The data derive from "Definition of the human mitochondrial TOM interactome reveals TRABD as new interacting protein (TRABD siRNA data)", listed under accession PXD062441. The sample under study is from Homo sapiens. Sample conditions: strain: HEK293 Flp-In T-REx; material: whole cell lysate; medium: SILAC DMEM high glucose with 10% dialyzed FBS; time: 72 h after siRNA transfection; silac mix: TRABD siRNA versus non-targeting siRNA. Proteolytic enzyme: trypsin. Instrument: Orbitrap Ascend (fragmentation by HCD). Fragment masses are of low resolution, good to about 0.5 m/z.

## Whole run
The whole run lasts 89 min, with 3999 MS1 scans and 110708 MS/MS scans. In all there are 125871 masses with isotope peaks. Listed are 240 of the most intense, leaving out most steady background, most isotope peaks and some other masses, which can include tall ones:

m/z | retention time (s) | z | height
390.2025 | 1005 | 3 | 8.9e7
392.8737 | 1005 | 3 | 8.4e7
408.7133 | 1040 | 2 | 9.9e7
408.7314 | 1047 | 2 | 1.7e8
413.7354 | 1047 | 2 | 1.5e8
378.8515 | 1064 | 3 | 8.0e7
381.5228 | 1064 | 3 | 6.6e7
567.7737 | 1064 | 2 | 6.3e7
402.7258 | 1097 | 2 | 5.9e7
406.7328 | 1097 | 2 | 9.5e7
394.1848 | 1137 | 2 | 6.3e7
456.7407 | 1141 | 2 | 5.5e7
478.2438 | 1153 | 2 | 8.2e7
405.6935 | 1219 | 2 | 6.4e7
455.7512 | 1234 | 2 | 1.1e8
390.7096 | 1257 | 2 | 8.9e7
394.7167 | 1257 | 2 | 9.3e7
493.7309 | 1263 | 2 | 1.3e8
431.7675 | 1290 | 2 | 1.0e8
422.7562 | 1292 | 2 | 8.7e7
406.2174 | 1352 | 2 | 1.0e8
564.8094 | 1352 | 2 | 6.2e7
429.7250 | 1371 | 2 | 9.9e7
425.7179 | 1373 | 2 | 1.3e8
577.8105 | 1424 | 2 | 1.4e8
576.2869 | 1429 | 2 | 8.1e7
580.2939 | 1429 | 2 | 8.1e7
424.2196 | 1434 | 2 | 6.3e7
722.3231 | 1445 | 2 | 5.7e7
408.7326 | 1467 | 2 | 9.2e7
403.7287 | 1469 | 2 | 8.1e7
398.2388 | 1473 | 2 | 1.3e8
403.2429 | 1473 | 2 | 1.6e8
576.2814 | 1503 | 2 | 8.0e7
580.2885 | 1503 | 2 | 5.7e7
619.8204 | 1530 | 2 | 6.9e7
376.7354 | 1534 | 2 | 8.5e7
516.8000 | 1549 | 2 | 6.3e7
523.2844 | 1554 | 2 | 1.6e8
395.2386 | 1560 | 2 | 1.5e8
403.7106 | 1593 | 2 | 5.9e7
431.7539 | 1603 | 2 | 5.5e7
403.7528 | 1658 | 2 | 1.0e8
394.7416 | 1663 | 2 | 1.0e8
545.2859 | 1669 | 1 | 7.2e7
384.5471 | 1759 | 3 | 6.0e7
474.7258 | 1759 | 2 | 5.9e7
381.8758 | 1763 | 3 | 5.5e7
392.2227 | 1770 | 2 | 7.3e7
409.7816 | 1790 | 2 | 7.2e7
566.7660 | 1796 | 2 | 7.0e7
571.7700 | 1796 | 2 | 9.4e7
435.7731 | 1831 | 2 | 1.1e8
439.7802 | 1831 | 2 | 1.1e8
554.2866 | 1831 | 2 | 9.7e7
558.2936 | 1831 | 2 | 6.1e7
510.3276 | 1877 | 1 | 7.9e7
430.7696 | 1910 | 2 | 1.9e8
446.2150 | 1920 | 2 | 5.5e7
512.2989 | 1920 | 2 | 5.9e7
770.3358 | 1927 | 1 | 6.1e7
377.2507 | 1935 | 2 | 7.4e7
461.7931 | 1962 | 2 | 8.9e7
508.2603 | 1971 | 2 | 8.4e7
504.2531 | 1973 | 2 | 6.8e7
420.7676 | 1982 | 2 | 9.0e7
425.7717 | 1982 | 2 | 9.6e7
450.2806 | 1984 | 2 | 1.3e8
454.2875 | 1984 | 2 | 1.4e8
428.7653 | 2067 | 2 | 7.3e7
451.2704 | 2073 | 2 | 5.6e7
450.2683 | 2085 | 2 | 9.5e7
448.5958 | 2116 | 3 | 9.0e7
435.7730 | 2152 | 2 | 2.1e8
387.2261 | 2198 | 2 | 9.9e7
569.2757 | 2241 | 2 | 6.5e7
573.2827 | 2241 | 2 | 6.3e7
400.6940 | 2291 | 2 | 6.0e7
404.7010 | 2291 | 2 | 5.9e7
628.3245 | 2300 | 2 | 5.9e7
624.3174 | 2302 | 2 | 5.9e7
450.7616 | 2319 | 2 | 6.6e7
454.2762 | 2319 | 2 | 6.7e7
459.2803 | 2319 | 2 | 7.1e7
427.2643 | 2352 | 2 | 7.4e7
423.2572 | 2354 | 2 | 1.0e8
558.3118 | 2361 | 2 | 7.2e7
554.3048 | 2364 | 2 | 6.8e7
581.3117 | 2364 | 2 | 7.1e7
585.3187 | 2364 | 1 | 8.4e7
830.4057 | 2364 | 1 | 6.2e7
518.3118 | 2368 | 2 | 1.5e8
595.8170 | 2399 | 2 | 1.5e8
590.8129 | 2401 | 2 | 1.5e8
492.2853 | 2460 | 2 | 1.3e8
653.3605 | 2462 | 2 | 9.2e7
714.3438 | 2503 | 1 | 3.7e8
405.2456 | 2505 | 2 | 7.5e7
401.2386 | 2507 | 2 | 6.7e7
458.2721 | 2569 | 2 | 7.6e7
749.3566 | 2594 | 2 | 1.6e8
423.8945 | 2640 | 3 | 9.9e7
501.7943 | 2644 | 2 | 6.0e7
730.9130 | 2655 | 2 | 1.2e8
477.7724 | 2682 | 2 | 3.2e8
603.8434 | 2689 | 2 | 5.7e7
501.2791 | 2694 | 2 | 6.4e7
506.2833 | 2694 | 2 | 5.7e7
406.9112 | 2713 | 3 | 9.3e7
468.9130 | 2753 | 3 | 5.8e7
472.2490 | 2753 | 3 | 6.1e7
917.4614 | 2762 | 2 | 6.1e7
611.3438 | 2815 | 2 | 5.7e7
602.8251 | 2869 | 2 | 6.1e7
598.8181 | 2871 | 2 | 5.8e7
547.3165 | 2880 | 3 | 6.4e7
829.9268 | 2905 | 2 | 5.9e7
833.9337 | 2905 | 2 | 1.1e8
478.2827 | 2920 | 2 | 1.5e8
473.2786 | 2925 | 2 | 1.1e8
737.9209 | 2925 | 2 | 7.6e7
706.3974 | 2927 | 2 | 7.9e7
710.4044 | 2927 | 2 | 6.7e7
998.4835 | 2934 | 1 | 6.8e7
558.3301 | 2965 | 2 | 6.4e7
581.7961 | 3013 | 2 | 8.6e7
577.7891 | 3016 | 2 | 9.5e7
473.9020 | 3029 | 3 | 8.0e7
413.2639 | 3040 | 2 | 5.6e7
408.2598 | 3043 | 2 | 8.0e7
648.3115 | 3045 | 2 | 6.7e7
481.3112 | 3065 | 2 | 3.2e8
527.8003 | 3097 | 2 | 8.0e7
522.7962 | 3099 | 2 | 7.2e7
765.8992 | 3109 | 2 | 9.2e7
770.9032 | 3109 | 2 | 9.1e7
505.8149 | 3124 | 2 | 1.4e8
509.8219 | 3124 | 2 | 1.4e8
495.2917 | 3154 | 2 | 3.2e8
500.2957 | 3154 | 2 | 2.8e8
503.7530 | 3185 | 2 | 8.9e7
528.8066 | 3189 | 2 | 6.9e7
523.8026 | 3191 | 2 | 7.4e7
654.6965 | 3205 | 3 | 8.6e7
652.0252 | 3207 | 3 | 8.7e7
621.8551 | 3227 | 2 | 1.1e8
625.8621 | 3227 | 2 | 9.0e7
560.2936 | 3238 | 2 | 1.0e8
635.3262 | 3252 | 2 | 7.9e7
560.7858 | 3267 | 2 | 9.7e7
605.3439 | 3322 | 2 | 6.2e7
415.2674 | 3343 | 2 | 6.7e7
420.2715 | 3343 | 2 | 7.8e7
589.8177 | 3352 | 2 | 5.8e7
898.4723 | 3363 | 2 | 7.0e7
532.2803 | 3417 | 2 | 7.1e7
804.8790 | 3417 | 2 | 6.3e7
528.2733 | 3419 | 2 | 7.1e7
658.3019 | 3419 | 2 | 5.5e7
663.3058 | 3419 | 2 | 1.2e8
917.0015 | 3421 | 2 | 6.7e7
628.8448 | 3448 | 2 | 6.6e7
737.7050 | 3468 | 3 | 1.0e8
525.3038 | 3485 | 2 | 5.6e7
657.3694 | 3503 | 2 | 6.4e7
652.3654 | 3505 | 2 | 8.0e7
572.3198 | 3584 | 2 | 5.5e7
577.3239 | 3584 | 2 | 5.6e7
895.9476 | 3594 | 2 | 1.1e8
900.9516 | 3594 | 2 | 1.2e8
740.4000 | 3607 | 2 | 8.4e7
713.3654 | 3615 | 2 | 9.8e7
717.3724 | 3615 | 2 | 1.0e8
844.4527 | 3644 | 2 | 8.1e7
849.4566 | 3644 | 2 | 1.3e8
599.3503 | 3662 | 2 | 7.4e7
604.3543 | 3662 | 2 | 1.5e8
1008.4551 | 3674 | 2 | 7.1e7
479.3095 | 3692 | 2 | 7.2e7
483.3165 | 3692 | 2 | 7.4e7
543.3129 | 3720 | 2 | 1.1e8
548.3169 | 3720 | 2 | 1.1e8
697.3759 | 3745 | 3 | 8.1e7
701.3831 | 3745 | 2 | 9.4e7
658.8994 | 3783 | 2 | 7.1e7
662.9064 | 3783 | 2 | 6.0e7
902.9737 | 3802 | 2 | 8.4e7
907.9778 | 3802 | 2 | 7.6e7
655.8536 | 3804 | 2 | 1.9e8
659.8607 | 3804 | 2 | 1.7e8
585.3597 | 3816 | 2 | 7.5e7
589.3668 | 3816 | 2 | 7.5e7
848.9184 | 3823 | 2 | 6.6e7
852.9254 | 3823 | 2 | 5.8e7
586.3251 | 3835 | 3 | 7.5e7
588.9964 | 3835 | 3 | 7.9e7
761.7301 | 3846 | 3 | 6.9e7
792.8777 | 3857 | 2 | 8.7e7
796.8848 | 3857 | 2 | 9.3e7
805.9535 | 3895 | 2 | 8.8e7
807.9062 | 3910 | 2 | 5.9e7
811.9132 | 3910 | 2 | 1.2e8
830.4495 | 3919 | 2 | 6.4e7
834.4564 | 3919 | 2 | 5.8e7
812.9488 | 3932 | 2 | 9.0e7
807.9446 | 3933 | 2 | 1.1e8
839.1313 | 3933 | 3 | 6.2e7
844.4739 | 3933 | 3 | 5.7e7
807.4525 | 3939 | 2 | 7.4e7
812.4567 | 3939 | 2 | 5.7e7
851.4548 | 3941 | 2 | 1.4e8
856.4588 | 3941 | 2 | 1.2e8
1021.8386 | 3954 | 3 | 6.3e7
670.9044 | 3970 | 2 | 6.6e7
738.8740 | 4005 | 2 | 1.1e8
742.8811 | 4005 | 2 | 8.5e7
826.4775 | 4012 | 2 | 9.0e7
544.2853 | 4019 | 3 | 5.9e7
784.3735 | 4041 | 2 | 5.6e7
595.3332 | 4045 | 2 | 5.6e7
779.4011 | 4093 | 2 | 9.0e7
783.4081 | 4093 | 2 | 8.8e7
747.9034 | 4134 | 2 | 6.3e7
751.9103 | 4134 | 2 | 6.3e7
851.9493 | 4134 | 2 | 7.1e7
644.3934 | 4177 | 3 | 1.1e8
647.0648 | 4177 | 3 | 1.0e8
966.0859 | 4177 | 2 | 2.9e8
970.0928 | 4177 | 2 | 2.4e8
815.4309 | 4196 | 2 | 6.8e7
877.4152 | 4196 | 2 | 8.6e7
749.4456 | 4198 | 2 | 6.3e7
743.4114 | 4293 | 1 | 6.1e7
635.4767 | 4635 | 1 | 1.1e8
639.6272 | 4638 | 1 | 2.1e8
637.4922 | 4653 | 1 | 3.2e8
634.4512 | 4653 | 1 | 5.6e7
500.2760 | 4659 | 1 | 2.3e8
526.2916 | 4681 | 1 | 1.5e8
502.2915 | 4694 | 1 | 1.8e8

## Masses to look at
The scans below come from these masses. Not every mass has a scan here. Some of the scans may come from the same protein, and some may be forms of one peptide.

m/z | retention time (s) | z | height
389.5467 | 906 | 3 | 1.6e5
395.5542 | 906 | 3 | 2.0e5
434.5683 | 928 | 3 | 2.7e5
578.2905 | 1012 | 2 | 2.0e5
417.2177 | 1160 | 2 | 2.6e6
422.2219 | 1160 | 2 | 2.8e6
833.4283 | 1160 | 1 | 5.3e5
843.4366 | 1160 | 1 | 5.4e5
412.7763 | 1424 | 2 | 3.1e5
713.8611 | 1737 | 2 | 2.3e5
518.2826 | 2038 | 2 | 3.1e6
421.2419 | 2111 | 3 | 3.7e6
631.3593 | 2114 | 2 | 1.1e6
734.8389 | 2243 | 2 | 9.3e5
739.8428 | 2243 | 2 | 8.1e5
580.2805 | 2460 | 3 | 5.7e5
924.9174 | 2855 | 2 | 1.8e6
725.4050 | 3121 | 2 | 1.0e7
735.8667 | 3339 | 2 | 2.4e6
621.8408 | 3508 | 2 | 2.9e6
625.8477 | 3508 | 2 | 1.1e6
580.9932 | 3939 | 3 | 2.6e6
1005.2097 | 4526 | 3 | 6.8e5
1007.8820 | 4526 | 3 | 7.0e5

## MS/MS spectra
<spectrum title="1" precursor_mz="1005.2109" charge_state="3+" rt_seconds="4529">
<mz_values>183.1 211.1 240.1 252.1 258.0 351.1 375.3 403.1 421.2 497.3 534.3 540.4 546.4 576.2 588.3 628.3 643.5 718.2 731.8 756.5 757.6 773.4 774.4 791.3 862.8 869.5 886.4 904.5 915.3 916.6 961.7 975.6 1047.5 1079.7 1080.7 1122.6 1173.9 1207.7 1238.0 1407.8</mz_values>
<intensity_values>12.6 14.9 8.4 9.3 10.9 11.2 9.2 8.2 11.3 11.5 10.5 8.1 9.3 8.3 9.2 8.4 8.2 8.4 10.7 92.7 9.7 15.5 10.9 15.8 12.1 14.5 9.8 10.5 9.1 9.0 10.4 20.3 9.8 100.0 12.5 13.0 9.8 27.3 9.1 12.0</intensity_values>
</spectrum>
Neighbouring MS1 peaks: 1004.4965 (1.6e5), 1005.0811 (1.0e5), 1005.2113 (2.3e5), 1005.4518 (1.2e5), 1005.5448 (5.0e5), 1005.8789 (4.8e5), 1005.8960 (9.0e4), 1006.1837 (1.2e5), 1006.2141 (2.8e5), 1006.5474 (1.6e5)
Fragment assignments: 546.4 = y5, 756.5 = y7, 869.5 = y8, 1079.7 = y10, 540.4 = y10^2, 576.2 = y11^2, 1207.7 = y12, 1407.8 = y14, 258.0 = b2, 421.2 = b3, 791.3 = b6, 904.5 = b7, 975.6 = b8, 1122.6 = b9, 240.1 = b2-H2O, 403.1 = b3-H2O, 773.4 = b6-H2O, 886.4 = b7-H2O, 757.6 = y7 13C, 1080.7 = y10 13C
Candidate: EQYEQILAFVQGTVAEGAPIIPISAQLK (confidence 90%)

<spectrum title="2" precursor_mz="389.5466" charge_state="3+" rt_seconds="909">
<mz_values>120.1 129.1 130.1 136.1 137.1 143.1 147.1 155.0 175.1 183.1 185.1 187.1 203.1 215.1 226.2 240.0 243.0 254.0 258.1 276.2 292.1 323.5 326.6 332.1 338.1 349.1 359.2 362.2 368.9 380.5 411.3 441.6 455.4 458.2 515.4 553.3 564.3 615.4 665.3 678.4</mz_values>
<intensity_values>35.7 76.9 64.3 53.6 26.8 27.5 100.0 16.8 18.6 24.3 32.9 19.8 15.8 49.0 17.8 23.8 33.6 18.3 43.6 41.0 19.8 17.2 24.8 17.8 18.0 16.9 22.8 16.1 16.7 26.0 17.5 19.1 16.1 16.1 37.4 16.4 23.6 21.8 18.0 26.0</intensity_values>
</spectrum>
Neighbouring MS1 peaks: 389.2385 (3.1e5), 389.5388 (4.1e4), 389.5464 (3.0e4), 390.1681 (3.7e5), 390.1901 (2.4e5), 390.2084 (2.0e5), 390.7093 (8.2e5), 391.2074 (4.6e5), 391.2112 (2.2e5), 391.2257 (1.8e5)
Fragment assignments: 175.1 = y1, 458.2 = y4, 515.4 = y5, 129.1 = b2, 258.1 = b5^2 or y5^2, 326.6 = b6^2 or y6^2
Candidate: GAKEEHGGLIR (confidence 99%)

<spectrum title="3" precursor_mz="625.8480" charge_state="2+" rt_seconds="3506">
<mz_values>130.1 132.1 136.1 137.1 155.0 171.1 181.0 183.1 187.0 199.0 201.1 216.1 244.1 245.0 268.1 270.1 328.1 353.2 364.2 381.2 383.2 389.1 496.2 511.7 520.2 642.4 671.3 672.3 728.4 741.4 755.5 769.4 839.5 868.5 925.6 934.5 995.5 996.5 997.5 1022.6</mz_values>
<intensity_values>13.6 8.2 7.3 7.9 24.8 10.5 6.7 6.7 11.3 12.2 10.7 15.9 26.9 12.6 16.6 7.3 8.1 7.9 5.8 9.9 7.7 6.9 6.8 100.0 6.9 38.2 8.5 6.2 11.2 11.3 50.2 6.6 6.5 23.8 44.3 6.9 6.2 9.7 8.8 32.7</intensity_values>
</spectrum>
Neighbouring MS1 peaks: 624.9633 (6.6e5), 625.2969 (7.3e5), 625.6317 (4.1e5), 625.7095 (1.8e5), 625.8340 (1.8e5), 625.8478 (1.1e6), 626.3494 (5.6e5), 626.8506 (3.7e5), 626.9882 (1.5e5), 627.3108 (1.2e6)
Fragment assignments: 155.0 = y1, 642.4 = y5, 755.5 = y6, 868.5 = y7, 925.6 = y8, 1022.6 = y9, 511.7 = y9^2, 383.2 = b4, 496.2 = b5, 137.1 = y1-H2O, 364.2 = y3-H2O, 201.1 = a2
Candidate: LDPGLIMEQVK(+8) (confidence 99%)

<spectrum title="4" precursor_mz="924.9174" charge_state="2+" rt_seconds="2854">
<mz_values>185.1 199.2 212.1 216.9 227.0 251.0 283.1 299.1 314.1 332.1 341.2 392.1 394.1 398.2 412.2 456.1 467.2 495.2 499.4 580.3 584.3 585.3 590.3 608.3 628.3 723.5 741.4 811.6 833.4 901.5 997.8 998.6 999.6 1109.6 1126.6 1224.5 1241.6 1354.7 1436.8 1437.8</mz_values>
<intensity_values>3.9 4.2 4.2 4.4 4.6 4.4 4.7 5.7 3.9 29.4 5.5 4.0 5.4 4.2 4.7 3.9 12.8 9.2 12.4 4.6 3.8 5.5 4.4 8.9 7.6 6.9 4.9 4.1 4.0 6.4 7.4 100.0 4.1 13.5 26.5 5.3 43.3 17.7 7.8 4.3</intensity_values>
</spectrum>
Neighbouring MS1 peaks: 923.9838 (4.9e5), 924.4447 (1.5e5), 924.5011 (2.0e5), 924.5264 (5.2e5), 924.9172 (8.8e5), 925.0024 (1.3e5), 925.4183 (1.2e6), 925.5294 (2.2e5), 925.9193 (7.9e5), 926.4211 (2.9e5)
Fragment assignments: 185.1 = y1, 299.1 = y2, 398.2 = y3, 499.4 = y4, 628.3 = y5, 741.4 = y6, 901.5 = y7, 998.6 = y8, 1126.6 = y9, 1241.6 = y10, 1354.7 = y11, 332.1 = b3, 495.2 = b4, 608.3 = b5, 1109.6 = y9-NH3, 1224.5 = y10-NH3, 199.2 = b2-H2O, 314.1 = b3-H2O, 590.3 = b5-H2O, 833.4 = b7-H2O, 467.2 = a4, 580.3 = a5, 999.6 = y8 13C
Candidate: TDDYLDQPC(cam)LETVNR(+10) (confidence 99%)

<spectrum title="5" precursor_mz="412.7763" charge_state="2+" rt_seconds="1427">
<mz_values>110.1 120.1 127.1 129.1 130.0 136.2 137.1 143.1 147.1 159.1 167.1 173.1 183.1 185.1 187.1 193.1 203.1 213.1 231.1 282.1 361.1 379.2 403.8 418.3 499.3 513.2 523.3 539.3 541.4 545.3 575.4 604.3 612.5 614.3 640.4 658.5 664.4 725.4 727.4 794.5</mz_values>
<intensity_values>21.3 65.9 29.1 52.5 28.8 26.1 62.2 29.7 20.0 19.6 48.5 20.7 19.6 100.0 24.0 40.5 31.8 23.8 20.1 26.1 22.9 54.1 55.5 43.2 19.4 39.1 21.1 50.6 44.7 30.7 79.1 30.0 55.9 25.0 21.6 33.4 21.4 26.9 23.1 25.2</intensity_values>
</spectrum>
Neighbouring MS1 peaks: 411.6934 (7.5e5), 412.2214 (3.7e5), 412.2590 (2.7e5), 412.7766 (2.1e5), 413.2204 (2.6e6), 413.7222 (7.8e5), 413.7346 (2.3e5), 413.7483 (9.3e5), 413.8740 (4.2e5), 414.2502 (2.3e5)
Fragment assignments: 185.1 = y1, 282.1 = y2, 379.2 = y3, 575.4 = y5, 640.4 = b6, 167.1 = y1-H2O, 361.1 = y3-H2O, 403.8 = p-H2O^2
Candidate: K(+8)IPVPPR(+10) (confidence 99%)

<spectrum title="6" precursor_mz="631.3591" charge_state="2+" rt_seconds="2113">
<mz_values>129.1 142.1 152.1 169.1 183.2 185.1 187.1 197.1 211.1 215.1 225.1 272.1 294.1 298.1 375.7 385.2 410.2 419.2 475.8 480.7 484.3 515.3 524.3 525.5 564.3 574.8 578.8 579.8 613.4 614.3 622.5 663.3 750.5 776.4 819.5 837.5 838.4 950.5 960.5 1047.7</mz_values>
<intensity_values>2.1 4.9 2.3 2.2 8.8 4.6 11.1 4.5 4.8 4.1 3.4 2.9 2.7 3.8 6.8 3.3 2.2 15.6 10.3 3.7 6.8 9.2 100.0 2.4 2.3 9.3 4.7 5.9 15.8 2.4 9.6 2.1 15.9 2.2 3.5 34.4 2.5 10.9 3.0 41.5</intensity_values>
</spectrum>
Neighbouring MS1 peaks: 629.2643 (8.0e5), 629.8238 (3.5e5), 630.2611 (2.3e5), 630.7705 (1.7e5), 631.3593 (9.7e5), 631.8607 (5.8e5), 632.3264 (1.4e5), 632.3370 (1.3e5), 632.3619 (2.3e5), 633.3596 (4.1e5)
Fragment assignments: 185.1 = y1, 272.1 = y2, 385.2 = y3, 484.3 = y4, 613.4 = y5, 750.5 = y6, 375.7 = y6^2, 837.5 = y7, 419.2 = y7^2, 950.5 = y8, 475.8 = y8^2, 1047.7 = y9, 524.3 = y9^2, 574.8 = y10^2, 215.1 = b2, 819.5 = y7-H2O, 515.3 = y9-H2O^2, 197.1 = b2-H2O, 294.1 = b3-H2O, 187.1 = a2, 622.5 = p-H2O^2, 614.3 = y5 13C, 838.4 = y7 13C
Candidate: LTPLSHEVISR(+10) (confidence 99%)

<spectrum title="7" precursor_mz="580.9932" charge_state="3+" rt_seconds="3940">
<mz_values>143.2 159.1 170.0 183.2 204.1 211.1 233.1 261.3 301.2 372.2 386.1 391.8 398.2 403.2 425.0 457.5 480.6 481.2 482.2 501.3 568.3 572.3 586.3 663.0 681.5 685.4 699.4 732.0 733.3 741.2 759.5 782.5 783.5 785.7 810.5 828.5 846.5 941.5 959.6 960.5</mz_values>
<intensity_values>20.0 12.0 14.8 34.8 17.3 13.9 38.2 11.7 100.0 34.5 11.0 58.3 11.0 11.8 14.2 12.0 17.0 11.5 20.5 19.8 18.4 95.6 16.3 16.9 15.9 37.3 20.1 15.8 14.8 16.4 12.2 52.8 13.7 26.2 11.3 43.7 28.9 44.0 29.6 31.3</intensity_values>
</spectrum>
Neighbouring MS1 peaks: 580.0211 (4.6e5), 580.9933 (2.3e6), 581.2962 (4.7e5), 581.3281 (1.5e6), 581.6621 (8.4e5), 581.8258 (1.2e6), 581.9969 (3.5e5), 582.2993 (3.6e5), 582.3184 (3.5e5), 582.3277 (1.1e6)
Fragment assignments: 204.1 = y2, 301.2 = y3, 372.2 = y4, 501.3 = y5, 572.3 = y6, 685.4 = y7, 782.5 = y8, 391.8 = y8^2, 741.2 = y14^2, 261.3 = b2, 759.5 = b6, 846.5 = b7, 959.6 = b8, 480.6 = b8^2, 732.0 = y14-H2O^2, 828.5 = b7-H2O, 941.5 = b8-H2O, 233.1 = a2, 783.5 = y8 13C
Candidate: LFLFHTSLPIAEAPGK (confidence 99%)

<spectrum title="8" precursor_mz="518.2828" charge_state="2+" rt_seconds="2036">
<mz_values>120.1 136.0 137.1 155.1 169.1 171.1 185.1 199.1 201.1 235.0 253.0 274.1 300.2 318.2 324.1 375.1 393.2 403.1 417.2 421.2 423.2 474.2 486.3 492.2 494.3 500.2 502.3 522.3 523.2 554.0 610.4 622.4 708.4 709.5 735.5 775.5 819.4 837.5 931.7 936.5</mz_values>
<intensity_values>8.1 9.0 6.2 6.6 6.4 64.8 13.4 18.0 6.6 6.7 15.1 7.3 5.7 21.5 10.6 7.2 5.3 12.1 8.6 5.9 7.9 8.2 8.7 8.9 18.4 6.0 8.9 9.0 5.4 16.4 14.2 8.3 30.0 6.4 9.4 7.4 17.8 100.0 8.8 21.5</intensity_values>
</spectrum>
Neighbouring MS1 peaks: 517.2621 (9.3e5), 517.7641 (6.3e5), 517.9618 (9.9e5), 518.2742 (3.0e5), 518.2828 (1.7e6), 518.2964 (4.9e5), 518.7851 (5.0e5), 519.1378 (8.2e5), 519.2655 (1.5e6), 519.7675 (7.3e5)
Fragment assignments: 155.1 = y1, 318.2 = y2, 417.2 = y3, 708.4 = y6, 837.5 = y7, 936.5 = y8, 199.1 = b2, 819.4 = y7-H2O, 171.1 = a2, 120.1 = imm F, 136.0 = imm Y, 709.5 = y6 13C
Candidate: VVEGSFVYK(+8) (confidence 99%)

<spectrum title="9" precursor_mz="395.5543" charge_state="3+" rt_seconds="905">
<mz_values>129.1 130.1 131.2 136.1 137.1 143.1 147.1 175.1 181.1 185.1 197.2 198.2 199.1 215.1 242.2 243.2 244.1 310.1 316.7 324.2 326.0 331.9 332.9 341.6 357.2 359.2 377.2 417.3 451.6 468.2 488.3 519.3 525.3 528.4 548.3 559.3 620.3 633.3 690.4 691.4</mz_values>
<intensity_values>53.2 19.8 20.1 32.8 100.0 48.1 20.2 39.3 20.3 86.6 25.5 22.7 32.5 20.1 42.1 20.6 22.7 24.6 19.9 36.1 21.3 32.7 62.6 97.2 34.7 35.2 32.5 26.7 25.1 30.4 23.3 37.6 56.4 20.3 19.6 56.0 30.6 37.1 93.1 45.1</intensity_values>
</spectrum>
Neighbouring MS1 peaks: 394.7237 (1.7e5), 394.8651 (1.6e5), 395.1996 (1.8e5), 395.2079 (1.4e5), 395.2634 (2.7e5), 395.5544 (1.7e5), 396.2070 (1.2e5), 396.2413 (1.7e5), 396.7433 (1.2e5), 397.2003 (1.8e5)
Fragment assignments: 185.1 = y1, 468.2 = y4, 525.3 = y5, 331.9 = y6^2, 129.1 = b2, 359.2 = b7^2
Candidate: GAK(+8)EEHGGLIR(+10) (confidence 99%)

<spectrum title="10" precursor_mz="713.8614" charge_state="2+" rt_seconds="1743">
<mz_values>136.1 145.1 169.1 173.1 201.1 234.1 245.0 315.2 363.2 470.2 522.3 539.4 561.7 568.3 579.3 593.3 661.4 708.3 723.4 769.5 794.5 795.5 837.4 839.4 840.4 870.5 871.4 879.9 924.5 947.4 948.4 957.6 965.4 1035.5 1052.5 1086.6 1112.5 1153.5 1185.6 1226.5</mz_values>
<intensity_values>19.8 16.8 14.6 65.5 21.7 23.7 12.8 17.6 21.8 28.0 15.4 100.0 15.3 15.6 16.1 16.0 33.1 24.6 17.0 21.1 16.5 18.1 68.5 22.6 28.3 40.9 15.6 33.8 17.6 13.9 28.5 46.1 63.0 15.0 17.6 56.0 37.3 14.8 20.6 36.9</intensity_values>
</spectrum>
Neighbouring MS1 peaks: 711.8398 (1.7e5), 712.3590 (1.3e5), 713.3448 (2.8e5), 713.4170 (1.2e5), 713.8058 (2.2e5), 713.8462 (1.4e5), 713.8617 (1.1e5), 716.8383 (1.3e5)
Fragment assignments: 539.4 = y5, 769.5 = y7, 870.5 = y8, 957.6 = y9, 1086.6 = y10, 1185.6 = y11, 593.3 = y11^2, 145.1 = b1, 470.2 = b4, 1153.5 = b11, 522.3 = y5-NH3, 871.4 = y8 13C
Candidate: (cam)-SPVESTTEPPAVR (confidence 85%)

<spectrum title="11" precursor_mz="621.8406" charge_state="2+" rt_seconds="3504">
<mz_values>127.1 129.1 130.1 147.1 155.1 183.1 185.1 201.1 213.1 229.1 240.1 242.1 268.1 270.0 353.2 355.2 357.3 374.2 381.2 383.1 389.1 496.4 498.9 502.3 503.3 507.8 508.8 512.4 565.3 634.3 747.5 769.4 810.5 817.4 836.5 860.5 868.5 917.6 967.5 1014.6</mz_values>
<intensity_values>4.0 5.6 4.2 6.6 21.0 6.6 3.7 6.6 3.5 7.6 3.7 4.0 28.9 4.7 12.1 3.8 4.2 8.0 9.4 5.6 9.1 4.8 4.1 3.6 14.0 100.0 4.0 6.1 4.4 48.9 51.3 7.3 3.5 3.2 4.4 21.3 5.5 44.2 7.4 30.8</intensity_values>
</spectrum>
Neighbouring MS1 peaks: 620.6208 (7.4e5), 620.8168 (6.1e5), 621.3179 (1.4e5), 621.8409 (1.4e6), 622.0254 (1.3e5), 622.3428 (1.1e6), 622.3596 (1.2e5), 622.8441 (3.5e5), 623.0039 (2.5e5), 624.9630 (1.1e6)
Relative to scan 3, this peptide measures about 8.01 Da lighter. Recurring here: scan 3's b4 and b5. Moved by the same mass: that scan's y1 to 147.1, y5 to 634.3, y6 to 747.5, y7 to 860.5, y8 to 917.6.
Fragment assignments: 147.1 = y1, 374.2 = y3, 503.3 = y4, 634.3 = y5, 747.5 = y6, 860.5 = y7, 917.6 = y8, 1014.6 = y9, 507.8 = y9^2, 565.3 = y10^2, 229.1 = b2, 383.1 = b4, 496.4 = b5, 129.1 = y1-H2O, 357.3 = y3-NH3, 201.1 = a2, 355.2 = a4
Candidate: LDPGLIMEQVK (confidence 99%)

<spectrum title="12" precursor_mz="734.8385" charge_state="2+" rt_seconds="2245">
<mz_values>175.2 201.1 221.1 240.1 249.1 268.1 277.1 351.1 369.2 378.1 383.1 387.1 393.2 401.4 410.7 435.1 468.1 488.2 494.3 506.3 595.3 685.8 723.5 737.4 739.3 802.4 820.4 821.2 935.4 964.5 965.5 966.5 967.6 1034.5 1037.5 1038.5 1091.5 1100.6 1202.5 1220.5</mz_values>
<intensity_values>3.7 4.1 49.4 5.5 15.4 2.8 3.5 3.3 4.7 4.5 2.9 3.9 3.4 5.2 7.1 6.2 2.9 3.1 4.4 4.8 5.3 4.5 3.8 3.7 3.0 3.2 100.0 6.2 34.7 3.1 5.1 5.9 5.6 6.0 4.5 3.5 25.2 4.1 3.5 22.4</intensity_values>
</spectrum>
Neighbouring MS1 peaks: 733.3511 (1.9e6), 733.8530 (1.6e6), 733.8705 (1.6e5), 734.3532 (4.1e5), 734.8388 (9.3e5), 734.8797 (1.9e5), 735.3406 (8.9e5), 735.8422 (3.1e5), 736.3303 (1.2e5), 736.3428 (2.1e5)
Fragment assignments: 175.2 = y1, 393.2 = y3, 494.3 = y4, 595.3 = y5, 820.4 = y7, 410.7 = y7^2, 935.4 = y8, 1034.5 = y9, 1091.5 = y10, 1220.5 = y11, 249.1 = b2, 378.1 = b3, 435.1 = b4, 802.4 = y7-H2O, 1202.5 = y11-H2O, 221.1 = a2, 506.3 = a5
Candidate: TFEGVDPQTTSMR (confidence 99%)

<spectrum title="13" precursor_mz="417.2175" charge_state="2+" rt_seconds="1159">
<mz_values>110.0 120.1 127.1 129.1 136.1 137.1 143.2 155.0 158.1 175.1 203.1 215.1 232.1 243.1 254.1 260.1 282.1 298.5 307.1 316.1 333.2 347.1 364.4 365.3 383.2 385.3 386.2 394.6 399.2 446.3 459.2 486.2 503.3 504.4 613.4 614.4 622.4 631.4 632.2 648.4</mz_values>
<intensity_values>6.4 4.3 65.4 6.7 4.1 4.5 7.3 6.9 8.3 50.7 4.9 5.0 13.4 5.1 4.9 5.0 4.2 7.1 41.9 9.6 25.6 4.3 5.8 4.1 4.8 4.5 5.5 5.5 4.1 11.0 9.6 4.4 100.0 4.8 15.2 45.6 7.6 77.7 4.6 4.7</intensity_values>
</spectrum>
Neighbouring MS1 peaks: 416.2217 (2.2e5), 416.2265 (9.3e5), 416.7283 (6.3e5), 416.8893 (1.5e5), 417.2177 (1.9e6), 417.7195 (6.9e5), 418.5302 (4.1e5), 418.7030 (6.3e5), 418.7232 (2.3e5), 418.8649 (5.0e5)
Fragment assignments: 232.1 = y2, 333.2 = y3, 446.3 = y4, 503.3 = y5, 631.4 = y6, 203.1 = b2, 158.1 = y1-NH3, 486.2 = y5-NH3, 613.4 = y6-H2O, 175.1 = y1 or a2, 316.1 = y6^2 or y3-NH3, 504.4 = y5 13C, 632.2 = y6 13C
Candidate: AMQGLTGR (confidence 99%)

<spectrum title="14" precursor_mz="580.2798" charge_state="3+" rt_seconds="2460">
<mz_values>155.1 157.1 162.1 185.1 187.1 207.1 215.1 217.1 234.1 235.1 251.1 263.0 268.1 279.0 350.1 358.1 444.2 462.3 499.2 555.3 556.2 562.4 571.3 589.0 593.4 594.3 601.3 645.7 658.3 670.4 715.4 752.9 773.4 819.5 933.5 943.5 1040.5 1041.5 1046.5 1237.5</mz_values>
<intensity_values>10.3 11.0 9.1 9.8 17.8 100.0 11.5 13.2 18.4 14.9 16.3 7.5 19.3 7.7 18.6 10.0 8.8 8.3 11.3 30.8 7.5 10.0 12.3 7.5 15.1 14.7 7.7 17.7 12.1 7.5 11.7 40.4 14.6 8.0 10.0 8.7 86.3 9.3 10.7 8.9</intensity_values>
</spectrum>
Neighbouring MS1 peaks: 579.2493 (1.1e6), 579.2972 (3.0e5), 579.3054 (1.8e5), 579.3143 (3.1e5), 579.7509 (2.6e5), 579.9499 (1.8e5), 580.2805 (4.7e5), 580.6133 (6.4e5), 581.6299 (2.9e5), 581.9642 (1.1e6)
Fragment assignments: 155.1 = y1, 268.1 = y2, 943.5 = y8, 1040.5 = y9, 589.0 = y10^2, 645.7 = y11^2, 752.9 = y13^2, 350.1 = b3, 251.1 = y2-NH3, 217.1 = b2-H2O, 207.1 = a2, 1041.5 = y9 13C
Candidate: SFDVNK(+8)PGC(cam)EVDDLK(+8) (confidence 99%)

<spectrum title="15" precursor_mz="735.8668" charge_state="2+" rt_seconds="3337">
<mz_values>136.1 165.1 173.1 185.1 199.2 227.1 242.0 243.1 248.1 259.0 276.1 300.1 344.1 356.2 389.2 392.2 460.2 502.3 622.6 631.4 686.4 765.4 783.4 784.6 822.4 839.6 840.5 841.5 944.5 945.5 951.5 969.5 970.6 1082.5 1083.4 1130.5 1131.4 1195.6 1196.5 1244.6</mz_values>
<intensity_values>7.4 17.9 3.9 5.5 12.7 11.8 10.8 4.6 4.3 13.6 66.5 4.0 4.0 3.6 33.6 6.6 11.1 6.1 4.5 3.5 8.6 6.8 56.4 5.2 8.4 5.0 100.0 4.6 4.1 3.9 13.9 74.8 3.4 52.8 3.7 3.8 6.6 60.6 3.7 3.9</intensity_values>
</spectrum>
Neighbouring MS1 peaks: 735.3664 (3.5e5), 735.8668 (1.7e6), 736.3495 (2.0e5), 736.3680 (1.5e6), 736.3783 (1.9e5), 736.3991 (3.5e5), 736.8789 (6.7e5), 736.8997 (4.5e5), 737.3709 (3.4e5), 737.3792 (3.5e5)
Fragment assignments: 185.1 = y1, 242.0 = y2, 460.2 = y4, 686.4 = y6, 783.4 = y7, 392.2 = y7^2, 840.5 = y8, 969.5 = y9, 1082.5 = y10, 1195.6 = y11, 276.1 = b2, 389.2 = b3, 502.3 = b4, 631.4 = b5, 356.2 = y3-NH3, 765.4 = y7-H2O, 822.4 = y8-H2O, 951.5 = y9-H2O, 259.0 = b2-NH3, 248.1 = a2, 784.6 = y7 13C, 841.5 = y8 13C, 970.6 = y9 13C, 1083.4 = y10 13C, 1196.5 = y11 13C
Candidate: FQLLEGPPESMGR(+10) (confidence 99%)

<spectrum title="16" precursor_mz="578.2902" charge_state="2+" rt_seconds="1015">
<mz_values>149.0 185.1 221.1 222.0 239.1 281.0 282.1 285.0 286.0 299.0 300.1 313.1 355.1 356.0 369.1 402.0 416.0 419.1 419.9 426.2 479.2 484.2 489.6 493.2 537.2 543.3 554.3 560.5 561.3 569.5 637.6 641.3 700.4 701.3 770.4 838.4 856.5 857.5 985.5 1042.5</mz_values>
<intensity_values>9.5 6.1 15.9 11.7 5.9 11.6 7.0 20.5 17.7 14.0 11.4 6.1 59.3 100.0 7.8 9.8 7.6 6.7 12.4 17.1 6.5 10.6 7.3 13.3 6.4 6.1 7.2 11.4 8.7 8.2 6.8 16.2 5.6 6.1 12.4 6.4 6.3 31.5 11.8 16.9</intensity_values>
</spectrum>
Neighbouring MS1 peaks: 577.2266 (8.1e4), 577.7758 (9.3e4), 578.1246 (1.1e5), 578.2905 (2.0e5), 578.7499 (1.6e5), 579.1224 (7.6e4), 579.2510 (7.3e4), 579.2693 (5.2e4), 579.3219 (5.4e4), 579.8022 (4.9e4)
Fragment assignments: 426.2 = y4, 554.3 = y5, 641.3 = y6, 770.4 = y7, 857.5 = y8, 985.5 = y9, 493.2 = y9^2, 1042.5 = y10, 856.5 = a9, 569.5 = p-H2O^2
Candidate: LGQSESQGPPR (confidence 99%)

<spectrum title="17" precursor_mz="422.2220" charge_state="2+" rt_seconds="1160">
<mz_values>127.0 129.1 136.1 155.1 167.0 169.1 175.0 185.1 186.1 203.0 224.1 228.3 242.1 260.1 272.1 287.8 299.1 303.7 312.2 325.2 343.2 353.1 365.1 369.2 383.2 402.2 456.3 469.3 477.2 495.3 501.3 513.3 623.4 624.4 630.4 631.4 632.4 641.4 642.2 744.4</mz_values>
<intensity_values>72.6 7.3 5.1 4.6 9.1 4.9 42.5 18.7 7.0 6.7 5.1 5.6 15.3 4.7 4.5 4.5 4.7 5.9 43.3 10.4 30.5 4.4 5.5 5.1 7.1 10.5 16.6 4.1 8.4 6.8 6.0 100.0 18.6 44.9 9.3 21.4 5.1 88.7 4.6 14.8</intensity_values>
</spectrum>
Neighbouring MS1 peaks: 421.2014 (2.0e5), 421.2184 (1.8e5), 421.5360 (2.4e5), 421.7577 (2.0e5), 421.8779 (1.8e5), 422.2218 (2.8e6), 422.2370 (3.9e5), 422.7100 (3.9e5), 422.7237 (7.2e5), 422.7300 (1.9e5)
Relative to scan 13, this peptide measures about 10.01 Da heavier. Recurring here: that scan's b2. Moved by the same mass: scan 13's y2 to 242.1, y3 to 343.2, y4 to 456.3, y5 to 513.3, y6 to 641.4.
Fragment assignments: 242.1 = y2, 343.2 = y3, 456.3 = y4, 513.3 = y5, 641.4 = y6, 203.0 = b2, 501.3 = b5, 224.1 = y2-H2O, 325.2 = y3-H2O, 495.3 = y5-H2O, 623.4 = y6-H2O, 312.2 = y6-H2O^2, 175.0 = a2, 631.4 = a7, 185.1 = y1 or b2-H2O
Candidate: AMQGLTGR(+10) (confidence 99%)

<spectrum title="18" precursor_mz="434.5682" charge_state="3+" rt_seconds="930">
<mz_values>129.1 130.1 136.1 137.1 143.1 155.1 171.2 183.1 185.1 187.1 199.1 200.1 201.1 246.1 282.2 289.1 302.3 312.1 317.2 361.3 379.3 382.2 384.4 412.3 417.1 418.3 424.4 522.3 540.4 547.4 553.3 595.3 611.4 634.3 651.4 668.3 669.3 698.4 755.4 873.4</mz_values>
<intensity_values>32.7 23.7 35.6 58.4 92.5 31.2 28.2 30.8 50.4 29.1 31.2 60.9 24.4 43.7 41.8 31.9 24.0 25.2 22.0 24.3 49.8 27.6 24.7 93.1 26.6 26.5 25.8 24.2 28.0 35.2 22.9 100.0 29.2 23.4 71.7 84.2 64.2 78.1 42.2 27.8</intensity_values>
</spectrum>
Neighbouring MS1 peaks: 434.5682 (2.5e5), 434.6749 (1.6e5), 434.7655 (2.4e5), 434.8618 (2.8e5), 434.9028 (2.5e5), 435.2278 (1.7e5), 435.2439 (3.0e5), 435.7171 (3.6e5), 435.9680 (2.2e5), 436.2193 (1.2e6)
Fragment assignments: 185.1 = y1, 282.2 = y2, 379.3 = y3, 522.3 = b5, 317.2 = y6-H2O^2 or b6-H2O^2, 651.4 = y6 or b6
Candidate: K(+8)LGQSESQGPPR(+10) (confidence 85%)

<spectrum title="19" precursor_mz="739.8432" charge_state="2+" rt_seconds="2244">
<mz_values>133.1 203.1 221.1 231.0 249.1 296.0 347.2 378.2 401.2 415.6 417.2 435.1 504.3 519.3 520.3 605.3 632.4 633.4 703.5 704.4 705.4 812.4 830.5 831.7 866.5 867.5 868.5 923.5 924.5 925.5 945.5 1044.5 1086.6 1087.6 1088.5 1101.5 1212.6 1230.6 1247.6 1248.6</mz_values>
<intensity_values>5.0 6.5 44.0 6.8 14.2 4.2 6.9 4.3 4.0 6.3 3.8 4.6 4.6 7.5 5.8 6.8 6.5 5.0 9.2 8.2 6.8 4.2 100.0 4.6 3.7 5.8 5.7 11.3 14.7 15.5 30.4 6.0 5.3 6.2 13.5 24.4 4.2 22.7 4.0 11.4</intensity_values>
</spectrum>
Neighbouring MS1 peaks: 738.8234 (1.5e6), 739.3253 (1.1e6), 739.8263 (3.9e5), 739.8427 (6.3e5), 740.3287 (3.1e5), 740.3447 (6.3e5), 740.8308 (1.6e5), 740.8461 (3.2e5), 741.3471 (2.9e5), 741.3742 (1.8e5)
Against scan 12, the neutral mass is about 10.01 Da heavier. The peaks in common include scan 12's b2, b3 and b4. Shifted by that mass: scan 12's y4 to 504.3, y5 to 605.3, y7 to 830.5, y8 to 945.5, y9 to 1044.5.
Fragment assignments: 504.3 = y4, 605.3 = y5, 830.5 = y7, 945.5 = y8, 1044.5 = y9, 1101.5 = y10, 1230.6 = y11, 249.1 = b2, 378.2 = b3, 435.1 = b4, 812.4 = y7-H2O, 1212.6 = y11-H2O, 231.0 = b2-H2O, 417.2 = b4-H2O, 221.1 = a2, 831.7 = y7 13C
Candidate: TFEGVDPQTTSMR(+10) (confidence 99%)

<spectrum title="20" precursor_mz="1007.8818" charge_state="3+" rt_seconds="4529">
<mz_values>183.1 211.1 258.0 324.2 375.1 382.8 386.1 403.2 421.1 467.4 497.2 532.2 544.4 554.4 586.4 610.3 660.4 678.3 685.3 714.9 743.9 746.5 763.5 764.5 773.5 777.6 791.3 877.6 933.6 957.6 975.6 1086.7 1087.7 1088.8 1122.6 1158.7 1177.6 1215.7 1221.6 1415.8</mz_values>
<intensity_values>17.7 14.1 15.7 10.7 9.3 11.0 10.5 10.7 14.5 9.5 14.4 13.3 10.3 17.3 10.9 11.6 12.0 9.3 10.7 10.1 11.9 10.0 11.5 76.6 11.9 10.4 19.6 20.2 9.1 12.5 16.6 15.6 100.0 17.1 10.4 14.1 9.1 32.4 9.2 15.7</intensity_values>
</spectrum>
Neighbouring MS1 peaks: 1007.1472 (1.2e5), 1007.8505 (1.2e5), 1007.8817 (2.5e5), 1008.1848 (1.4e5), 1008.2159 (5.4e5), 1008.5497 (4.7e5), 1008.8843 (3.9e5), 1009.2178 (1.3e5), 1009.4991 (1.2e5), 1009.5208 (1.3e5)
Relative to scan 1, the neutral mass is about 8.01 Da heavier. Shared peaks include that scan's b2, b3, b6, b8 and b9. Moved by the same mass, divided by the ion's charge: scan 1's y5 to 554.4, y7 to 764.5, y8 to 877.6, y10 to 1087.7, y10^2 to 544.4.
Fragment assignments: 467.4 = y4, 554.4 = y5, 764.5 = y7, 382.8 = y7^2, 877.6 = y8, 1087.7 = y10, 544.4 = y10^2, 1158.7 = y11, 1215.7 = y12, 1415.8 = y14, 258.0 = b2, 421.1 = b3, 211.1 = b3^2, 678.3 = b5, 791.3 = b6, 975.6 = b8, 1122.6 = b9, 1221.6 = b10, 746.5 = y7-H2O, 403.2 = b3-H2O, 532.2 = b4-H2O, 660.4 = b5-H2O, 773.5 = b6-H2O, 957.6 = b8-H2O, 1088.8 = y10 13C
Candidate: EQYEQILAFVQGTVAEGAPIIPISAQLK(+8) (confidence 99%)

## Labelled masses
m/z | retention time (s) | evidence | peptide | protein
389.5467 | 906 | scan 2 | GAKEEHGGLIR | U2AF2
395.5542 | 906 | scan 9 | GAK(+8)EEHGGLIR(+10) | U2AF2
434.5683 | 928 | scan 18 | K(+8)LGQSESQGPPR(+10) | PSMD9
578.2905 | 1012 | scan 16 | LGQSESQGPPR | PSMD9
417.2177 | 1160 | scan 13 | AMQGLTGR | U2AF2
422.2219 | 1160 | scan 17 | AMQGLTGR(+10) | U2AF2
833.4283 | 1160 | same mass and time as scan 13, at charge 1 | AMQGLTGR | U2AF2
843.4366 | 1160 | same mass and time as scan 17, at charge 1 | AMQGLTGR(+10) | U2AF2
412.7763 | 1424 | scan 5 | K(+8)IPVPPR(+10) | EIF2S3 (or a close relative)
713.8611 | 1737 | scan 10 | (cam)-SPVESTTEPPAVR | SEC24C
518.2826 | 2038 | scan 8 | VVEGSFVYK(+8) | GDI1
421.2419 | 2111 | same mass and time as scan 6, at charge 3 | LTPLSHEVISR(+10) | EIF2S3 (or a close relative)
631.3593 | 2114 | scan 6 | LTPLSHEVISR(+10) | EIF2S3 (or a close relative)
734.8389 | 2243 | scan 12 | TFEGVDPQTTSMR | GDI1
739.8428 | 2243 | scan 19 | TFEGVDPQTTSMR(+10) | GDI1
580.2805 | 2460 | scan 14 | SFDVNK(+8)PGC(cam)EVDDLK(+8) | EIF2S3 (or a close relative)
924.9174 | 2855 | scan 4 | TDDYLDQPC(cam)LETVNR(+10) | GDI1
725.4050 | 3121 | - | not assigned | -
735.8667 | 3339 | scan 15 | FQLLEGPPESMGR(+10) | GDI1
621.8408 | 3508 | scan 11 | LDPGLIMEQVK | TIMM13
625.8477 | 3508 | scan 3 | LDPGLIMEQVK(+8) | TIMM13
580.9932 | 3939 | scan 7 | LFLFHTSLPIAEAPGK | SEC24C
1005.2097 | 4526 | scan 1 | EQYEQILAFVQGTVAEGAPIIPISAQLK | EIF2S3 (or a close relative)
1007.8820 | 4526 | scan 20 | EQYEQILAFVQGTVAEGAPIIPISAQLK(+8) | EIF2S3 (or a close relative)

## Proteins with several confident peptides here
- Scans 1, 5, 6, 14 and 20: 4 peptides of Eukaryotic translation initiation factor 2 subunit 3 (EIF2S3, P41091). These scans cover residues 28-38, 202-229, 242-248 and 261-275 of its 472 residues. Each could also come from a close relative.
- Scans 2, 9, 13 and 17: 2 peptides of Splicing factor U2AF 65 kDa subunit (U2AF2, P26368). These scans cover residues 68-78 and 445-452 of its 475 residues.
- Scans 4, 8, 12, 15 and 19: 4 peptides of Rab GDP dissociation inhibitor alpha (GDI1, P31150). These scans cover residues 56-68, 104-112, 157-169 and 194-208 of its 447 residues.
- Scans 7 and 10: 2 peptides of Protein transport protein Sec24C (SEC24C, P53992). These scans cover residues 639-654 and 957-969 of its 1094 residues.
- Scans 16 and 18: 2 peptides of 26S proteasome non-ATPase regulatory subunit 9 (PSMD9, O00233). These scans cover residues 123-134 of its 223 residues.